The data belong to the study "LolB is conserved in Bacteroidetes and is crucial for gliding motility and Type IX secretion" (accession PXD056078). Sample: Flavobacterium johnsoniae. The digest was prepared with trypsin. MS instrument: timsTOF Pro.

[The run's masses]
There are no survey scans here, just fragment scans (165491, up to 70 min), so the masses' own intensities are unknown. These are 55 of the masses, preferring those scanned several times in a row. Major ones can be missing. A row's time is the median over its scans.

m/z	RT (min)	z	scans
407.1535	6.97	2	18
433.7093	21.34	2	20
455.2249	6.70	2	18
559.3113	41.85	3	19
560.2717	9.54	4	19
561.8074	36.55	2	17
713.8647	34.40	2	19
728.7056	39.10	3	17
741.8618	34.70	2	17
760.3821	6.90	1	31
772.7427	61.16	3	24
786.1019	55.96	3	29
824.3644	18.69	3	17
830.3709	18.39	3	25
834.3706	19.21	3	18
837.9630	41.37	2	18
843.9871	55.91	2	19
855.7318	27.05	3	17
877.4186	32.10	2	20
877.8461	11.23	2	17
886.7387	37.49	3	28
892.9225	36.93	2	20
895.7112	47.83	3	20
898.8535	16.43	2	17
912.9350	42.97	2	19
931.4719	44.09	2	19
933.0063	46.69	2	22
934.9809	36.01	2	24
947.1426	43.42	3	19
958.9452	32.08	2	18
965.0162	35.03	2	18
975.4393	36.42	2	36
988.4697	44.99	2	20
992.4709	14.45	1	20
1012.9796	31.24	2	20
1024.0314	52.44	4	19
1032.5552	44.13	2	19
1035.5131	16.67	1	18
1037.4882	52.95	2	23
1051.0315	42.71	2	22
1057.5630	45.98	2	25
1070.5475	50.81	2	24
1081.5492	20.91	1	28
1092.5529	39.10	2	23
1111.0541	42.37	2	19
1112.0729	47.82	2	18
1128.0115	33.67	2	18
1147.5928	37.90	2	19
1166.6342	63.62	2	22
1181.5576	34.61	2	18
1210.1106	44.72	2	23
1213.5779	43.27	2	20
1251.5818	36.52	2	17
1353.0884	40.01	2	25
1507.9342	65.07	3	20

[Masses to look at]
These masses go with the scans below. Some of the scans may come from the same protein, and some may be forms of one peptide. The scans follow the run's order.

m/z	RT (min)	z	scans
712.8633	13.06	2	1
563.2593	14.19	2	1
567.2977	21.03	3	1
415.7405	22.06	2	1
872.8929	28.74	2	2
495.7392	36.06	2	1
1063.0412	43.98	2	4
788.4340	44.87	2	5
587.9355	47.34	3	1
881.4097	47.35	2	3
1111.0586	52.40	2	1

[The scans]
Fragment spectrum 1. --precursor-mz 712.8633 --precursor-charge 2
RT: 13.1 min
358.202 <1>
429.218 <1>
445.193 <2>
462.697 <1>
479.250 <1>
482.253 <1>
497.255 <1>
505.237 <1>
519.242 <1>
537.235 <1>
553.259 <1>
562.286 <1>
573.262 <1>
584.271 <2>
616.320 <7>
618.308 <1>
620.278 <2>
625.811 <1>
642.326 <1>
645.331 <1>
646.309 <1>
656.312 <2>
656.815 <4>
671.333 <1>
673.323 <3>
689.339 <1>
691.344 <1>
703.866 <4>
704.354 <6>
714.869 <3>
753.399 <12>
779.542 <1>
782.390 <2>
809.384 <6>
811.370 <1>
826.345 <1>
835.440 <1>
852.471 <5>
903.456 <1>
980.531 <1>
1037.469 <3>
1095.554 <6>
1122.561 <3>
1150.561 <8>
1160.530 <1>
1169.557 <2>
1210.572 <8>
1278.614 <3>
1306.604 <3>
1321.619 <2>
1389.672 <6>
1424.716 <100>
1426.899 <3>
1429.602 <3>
Assignments: 753.399 y6 | 852.471 y7 | 980.531 y8 | 1095.554 y9 | 1210.572 y10 | 656.312 y11 2+ | 445.193 b4 | 573.262 b5 | 809.384 b7 | 1037.469 b9 | 519.242 b9 2+ | 1150.561 b10 | 1278.614 b11 | 835.440 y7-NH3 | 482.253 y8-NH3 2+ | 1122.561 a10 | 703.866 p-H2O 2+ | 704.354 p-NH3 2+ | 1424.716 p
Likeliest peptide: LTDDQVHNNIQK, probability 0.99

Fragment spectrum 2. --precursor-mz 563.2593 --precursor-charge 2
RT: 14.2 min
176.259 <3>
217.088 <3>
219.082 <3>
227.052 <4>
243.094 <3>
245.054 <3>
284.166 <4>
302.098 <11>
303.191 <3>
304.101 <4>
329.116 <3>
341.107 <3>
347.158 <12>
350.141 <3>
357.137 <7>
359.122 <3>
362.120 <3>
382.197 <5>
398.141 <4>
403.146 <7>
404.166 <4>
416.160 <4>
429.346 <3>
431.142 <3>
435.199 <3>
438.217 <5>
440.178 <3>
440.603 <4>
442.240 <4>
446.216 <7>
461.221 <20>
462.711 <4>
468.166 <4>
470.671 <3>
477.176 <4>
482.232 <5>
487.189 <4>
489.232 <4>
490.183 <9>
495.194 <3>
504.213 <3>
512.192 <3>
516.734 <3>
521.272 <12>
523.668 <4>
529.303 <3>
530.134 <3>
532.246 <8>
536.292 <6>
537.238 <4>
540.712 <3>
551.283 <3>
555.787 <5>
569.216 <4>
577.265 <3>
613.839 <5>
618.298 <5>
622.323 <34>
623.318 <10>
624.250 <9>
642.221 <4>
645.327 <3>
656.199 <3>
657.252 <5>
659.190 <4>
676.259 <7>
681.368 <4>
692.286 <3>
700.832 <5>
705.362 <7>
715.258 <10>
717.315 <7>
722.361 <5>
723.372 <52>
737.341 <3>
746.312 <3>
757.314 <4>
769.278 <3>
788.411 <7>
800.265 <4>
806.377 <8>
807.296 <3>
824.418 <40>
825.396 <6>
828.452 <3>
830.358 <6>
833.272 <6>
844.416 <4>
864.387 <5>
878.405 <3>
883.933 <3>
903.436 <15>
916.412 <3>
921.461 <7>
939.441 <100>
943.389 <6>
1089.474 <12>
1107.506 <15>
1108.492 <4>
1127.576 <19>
Assignments: 521.272 y5 | 622.323 y6 | 723.372 y7 | 824.418 y8 | 939.441 y9 | 302.098 b3 | 403.146 b4 | 705.362 y7-H2O | 461.221 y9-H2O 2+
Likeliest peptide: GEDTTTSMGVK, probability 0.99

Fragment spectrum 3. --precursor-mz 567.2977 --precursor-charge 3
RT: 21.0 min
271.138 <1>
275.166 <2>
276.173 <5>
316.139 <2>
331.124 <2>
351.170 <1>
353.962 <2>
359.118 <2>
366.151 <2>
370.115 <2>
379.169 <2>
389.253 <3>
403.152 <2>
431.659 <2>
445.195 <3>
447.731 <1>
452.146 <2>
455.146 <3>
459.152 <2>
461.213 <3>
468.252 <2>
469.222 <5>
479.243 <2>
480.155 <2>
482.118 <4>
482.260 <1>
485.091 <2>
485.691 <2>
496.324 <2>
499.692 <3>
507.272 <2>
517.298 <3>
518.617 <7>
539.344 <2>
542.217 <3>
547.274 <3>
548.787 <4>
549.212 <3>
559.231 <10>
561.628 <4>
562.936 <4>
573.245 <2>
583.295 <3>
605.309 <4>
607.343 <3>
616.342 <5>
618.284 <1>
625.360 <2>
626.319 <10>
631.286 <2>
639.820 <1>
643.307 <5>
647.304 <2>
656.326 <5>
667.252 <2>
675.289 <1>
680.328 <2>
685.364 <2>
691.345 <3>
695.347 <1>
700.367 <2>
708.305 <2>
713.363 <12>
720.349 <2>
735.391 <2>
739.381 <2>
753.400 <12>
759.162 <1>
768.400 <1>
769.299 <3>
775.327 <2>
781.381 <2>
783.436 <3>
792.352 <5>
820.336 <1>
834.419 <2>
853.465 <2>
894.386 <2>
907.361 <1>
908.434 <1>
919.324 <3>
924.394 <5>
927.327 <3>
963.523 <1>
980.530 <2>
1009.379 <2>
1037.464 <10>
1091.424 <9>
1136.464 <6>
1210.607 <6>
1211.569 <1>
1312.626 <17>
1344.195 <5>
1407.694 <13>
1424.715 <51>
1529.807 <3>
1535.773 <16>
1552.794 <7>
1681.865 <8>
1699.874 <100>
Relative to scan 1, this peptide measures about 275.16 Da heavier. The peaks in common include scan 1's y6, y8 and y11 2+. Moved by the same mass: that scan's b4 to 720.349 (b6 here), b9 to 1312.626 (b11 here).
Assignments: 275.166 y2 | 616.342 y5 | 753.400 y6 | 980.530 y8 | 656.326 y11 2+ | 1424.715 y12 | 1552.794 y13 | 276.173 b2 | 389.253 b3 | 720.349 b6 | 1312.626 b11 | 713.363 b12 2+ | 482.260 y8-NH3 2+ | 647.304 y11-H2O 2+ | 768.400 y13-NH3 2+ | 1407.694 b12-H2O | 1535.773 b13-H2O | 561.628 p-NH3 3+ | 1699.874 p | 359.118 DDQ internal | 366.151 HNN internal | 445.195 LTDD internal
Likeliest peptide: FKLTDDQVHNNIQK, probability 0.99

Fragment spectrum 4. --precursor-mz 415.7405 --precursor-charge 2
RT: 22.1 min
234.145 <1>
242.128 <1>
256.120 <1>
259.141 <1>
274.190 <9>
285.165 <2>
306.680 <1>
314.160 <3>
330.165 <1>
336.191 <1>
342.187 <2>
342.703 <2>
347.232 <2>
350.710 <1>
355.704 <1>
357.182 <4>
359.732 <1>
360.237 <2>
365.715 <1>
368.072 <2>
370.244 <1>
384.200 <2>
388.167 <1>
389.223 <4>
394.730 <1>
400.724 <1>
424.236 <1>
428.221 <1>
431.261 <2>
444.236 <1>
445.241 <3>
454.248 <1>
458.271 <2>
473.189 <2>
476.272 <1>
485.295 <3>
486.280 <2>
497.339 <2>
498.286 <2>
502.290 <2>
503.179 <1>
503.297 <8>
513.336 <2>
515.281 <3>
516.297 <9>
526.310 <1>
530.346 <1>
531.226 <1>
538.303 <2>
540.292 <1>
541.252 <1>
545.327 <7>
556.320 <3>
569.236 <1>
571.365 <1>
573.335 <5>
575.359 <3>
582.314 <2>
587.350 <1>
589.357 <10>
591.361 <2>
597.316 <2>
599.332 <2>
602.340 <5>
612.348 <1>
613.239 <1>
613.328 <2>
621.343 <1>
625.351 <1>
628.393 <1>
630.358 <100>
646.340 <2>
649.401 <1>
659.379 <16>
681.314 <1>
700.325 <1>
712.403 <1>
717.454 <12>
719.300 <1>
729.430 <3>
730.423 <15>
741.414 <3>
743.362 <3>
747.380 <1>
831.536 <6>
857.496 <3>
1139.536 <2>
Assignments: 274.190 y2 | 502.290 y4 | 573.335 y5 | 630.358 y6 | 729.430 y7 | 556.320 y5-NH3 | 612.348 y6-H2O | 613.328 y6-NH3 | 306.680 y6-H2O 2+ | 712.403 y7-NH3
Likeliest peptide: TVGALDVR, probability 0.98

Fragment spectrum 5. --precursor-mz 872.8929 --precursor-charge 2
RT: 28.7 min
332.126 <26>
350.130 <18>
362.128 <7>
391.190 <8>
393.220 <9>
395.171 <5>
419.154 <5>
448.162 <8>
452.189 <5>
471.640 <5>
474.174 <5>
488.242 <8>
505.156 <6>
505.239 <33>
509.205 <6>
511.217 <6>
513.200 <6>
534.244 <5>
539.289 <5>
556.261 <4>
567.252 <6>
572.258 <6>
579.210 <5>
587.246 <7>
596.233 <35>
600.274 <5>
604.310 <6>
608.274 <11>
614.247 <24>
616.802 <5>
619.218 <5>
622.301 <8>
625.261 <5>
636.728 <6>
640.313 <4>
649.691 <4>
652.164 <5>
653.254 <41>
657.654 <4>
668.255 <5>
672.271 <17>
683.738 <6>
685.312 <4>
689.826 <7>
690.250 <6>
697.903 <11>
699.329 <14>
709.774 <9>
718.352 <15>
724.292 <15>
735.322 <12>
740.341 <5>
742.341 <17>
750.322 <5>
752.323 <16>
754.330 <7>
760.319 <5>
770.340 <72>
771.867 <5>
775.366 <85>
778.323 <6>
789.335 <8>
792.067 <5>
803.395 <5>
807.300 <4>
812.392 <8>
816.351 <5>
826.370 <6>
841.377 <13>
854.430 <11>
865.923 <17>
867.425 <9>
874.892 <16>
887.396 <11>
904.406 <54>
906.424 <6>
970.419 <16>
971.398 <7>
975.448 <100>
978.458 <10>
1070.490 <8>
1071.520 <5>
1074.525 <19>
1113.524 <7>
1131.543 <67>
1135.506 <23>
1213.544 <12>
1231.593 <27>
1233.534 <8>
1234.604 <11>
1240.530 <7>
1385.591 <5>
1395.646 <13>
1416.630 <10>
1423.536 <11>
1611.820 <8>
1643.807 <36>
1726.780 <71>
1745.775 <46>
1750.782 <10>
Assignments: 391.190 y3 | 505.239 y4 | 604.310 y5 | 718.352 y6 | 775.366 y7 | 904.406 y8 | 975.448 y9 | 1074.525 y10 | 1131.543 y11 | 616.802 y12 2+ | 1395.646 y13 | 771.867 y14 2+ | 350.130 b3 | 513.200 b4 | 614.247 b5 | 770.340 b7 | 841.377 b8 | 970.419 b9 | 1240.530 b12 | 887.396 y8-NH3 | 1113.524 y11-H2O | 608.274 y12-NH3 2+ | 689.826 y13-NH3 2+ | 332.126 b3-H2O | 596.233 b5-H2O | 653.254 b6-H2O | 752.323 b7-H2O | 742.341 a7
Likeliest peptide: DSFYTGVAEGNVNSER, probability 0.99

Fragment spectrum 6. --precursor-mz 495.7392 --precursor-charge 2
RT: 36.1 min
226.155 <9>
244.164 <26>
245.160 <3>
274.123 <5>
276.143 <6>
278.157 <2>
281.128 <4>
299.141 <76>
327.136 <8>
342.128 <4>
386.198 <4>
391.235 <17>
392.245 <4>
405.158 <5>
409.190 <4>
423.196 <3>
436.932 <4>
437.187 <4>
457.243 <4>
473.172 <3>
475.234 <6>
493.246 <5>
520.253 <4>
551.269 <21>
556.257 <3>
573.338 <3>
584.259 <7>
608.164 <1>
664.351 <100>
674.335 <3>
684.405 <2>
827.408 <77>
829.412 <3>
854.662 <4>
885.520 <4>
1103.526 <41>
Assignments: 244.164 y2 | 391.235 y3 | 551.269 y4 | 664.351 y5 | 827.408 y6 | 327.136 b2 | 226.155 y2-H2O | 299.141 a2 | 274.123 IC[Carbamidomethyl] internal | 405.158 C[Carbamidomethyl]FP internal | 437.187 YIC[Carbamidomethyl] internal | 584.259 YIC[Carbamidomethyl]F internal
Likeliest peptide: YYIC[Carbamidomethyl]FPK, probability 0.99

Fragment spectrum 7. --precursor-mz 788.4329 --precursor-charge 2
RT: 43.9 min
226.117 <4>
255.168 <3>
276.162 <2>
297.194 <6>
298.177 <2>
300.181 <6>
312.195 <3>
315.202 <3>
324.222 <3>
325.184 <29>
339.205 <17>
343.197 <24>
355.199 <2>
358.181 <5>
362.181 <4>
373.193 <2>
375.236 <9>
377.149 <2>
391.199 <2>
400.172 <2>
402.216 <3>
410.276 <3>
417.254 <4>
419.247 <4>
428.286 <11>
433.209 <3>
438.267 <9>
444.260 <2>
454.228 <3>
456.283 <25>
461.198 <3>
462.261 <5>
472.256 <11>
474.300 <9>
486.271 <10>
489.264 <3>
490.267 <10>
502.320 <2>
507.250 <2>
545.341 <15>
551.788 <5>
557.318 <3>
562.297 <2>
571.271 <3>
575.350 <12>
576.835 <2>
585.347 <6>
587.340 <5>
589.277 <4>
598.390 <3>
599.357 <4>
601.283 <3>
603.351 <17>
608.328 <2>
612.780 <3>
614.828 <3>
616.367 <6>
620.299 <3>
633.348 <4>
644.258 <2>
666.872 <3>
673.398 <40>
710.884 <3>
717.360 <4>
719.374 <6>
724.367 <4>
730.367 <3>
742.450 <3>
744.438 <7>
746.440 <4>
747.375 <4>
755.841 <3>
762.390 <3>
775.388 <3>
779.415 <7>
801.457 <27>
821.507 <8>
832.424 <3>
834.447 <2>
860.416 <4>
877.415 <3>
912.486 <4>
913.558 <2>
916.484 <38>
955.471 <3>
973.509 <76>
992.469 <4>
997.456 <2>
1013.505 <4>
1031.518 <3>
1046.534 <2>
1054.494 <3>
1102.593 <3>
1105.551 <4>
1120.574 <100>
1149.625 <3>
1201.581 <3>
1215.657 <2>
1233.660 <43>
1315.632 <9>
Assignments: 375.236 y3 | 474.300 y4 | 545.341 y5 | 673.398 y7 | 744.438 y8 | 801.457 y9 | 916.484 y10 | 973.509 y11 | 1120.574 y12 | 1233.660 y13 | 666.872 y14 2+ | 343.197 b4 | 456.283 b5 | 603.351 b6 | 832.424 b9 | 1031.518 b12 | 599.357 y6-NH3 | 551.788 y12-H2O 2+ | 1215.657 y13-H2O | 608.328 y13-H2O 2+ | 226.117 b3-H2O | 325.184 b4-H2O | 438.267 b5-H2O | 585.347 b6-H2O | 1013.505 b12-H2O | 315.202 a4 | 428.286 a5 | 779.415 p-H2O 2+ | 377.149 FGDG internal | 433.209 IFGD internal
Likeliest peptide: GVSVIFGDGAGAAVLSR, probability 0.99

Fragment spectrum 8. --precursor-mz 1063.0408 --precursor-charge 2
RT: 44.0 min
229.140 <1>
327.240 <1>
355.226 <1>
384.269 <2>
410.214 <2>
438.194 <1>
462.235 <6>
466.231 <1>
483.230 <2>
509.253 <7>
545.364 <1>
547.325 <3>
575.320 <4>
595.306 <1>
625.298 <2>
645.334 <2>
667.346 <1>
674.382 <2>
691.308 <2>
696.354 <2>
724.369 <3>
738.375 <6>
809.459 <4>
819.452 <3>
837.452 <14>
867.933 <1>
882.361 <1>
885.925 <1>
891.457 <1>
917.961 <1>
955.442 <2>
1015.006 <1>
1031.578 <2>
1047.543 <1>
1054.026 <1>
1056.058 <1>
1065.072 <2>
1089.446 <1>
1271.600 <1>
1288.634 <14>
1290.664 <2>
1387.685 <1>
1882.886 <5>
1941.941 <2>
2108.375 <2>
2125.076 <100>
Assignments: 891.457 y8 | 1288.634 y12 | 1387.685 y13 | 885.925 y16 2+ | 575.320 b6 | 738.375 b7 | 837.452 b8 | 1271.600 y12-NH3 | 819.452 b8-H2O | 547.325 a6 | 809.459 a8 | 1054.026 p-H2O 2+ | 2125.076 p
Likeliest peptide: IAGLGYYVPSNVVTNDDLSK, probability 0.90

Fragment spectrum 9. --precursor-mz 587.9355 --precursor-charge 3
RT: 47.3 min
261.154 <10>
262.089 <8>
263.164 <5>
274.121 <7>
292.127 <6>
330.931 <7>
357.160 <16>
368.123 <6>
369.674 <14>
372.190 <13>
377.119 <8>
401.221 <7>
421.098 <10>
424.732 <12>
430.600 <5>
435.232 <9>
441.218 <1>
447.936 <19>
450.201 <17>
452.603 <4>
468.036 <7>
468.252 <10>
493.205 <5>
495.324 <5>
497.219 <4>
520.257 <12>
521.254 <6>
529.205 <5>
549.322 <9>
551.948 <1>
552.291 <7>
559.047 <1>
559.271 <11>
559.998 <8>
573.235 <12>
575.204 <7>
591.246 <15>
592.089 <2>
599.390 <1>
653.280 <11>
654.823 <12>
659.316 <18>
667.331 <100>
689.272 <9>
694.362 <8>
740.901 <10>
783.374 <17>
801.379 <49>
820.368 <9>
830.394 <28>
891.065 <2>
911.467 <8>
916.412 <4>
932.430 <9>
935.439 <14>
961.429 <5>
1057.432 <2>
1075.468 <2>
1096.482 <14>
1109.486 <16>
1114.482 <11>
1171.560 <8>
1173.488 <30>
Assignments: 261.154 y2 | 520.257 y4 | 667.331 y5 | 830.394 y6 | 961.429 y7 | 1171.560 y9 | 591.246 b5 | 801.379 b7 | 932.430 b8 | 372.190 y3-NH3 | 357.160 b3-H2O | 573.235 b5-H2O | 783.374 b7-H2O
Likeliest peptide: LTC[Carbamidomethyl]SEPLMYFMQNK, probability 0.90

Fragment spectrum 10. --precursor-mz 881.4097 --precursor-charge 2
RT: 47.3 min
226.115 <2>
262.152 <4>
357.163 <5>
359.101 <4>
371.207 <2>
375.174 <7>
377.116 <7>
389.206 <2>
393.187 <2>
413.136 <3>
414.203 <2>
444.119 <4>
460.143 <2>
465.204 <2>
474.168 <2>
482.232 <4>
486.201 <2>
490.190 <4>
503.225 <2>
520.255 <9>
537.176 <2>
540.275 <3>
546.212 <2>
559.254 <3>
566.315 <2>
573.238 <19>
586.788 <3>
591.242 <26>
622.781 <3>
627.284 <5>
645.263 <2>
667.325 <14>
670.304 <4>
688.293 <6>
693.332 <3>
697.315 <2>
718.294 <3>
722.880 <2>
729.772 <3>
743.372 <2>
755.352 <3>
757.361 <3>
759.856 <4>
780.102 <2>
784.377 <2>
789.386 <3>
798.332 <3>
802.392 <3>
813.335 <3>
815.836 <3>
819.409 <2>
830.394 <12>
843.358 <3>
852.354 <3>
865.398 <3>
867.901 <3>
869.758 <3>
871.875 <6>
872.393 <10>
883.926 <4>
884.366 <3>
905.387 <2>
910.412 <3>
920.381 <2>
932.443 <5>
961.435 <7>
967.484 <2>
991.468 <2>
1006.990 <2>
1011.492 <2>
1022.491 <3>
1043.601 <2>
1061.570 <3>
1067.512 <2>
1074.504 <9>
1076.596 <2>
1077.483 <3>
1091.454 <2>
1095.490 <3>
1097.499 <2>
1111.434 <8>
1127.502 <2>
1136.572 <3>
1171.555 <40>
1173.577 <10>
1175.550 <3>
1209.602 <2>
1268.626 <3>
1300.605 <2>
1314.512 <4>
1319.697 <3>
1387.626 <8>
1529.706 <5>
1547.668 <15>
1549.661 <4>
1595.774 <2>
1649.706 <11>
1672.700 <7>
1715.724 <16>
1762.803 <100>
The same neutral mass as scan 9, in a different charge state and at about the same time. Recurring here: scan 9's b5, y4, y5, y6, y7 and y9.
Assignments: 520.255 y4 | 667.325 y5 | 830.394 y6 | 961.435 y7 | 1074.504 y8 | 1171.555 y9 | 1300.605 y10 | 1387.626 y11 | 1547.668 y12 | 375.174 b3 | 591.242 b5 | 688.293 b6 | 1095.490 b9 | 503.225 y4-NH3 | 357.163 b3-H2O | 573.238 b5-H2O | 1077.483 b9-H2O | 872.393 p-H2O 2+ | 474.168 C[Carbamidomethyl]SEP internal
Likeliest peptide: LTC[Carbamidomethyl]SEPLMYFMQNK, probability 0.99

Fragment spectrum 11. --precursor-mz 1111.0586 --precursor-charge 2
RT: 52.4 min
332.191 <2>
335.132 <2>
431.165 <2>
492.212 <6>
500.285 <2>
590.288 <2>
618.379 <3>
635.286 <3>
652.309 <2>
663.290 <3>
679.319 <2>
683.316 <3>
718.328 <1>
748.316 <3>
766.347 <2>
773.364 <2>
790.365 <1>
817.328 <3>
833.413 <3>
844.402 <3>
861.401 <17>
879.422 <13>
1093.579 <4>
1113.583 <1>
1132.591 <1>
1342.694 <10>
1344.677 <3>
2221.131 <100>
Assignments: 332.191 y3 | 1342.694 y12 | 335.132 b3 | 766.347 b8 | 879.422 b9 | 748.316 b8-H2O | 861.401 b9-H2O
Likeliest peptide: YGNTTAASIPIALTEAWEQGK, probability 0.60 / another sequence or form, probability 0.40

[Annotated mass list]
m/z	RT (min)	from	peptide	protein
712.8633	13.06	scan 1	LTDDQVHNNIQK	fabH
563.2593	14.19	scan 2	GEDTTTSMGVK	fabH
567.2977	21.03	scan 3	FKLTDDQVHNNIQK	fabH
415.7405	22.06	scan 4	TVGALDVR	fabH
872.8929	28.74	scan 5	DSFYTGVAEGNVNSER	Metal dependent phosphohydrolase (A5FFU3)
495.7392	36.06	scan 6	YYIC[Carbamidomethyl]FPK	Metal dependent phosphohydrolase (A5FFU3)
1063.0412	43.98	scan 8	IAGLGYYVPSNVVTNDDLSK	fabH
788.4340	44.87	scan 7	GVSVIFGDGAGAAVLSR	fabH
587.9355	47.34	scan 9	LTC[Carbamidomethyl]SEPLMYFMQNK	Metal dependent phosphohydrolase (A5FFU3)
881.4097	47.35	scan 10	LTC[Carbamidomethyl]SEPLMYFMQNK	Metal dependent phosphohydrolase (A5FFU3)
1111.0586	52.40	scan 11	YGNTTAASIPIALTEAWEQGK (uncertain)	fabH, if the peptide is right

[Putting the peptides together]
- Scans 1, 2, 3, 4, 7 and 8: 6 peptides of Beta-ketoacyl-[acyl-carrier-protein] synthase III (fabH, A0A1M5KWA8). These scans cover residues 6-25, 49-59, 104-111, 156-172 and 276-289 of its 335 residues. Scan 11 may belong here too.
- Scans 5, 6, 9 and 10: 3 peptides of Metal dependent phosphohydrolase (Fjoh_2905, A5FFU3). These scans cover residues 172-187, 253-266 and 400-406 of its 409 residues.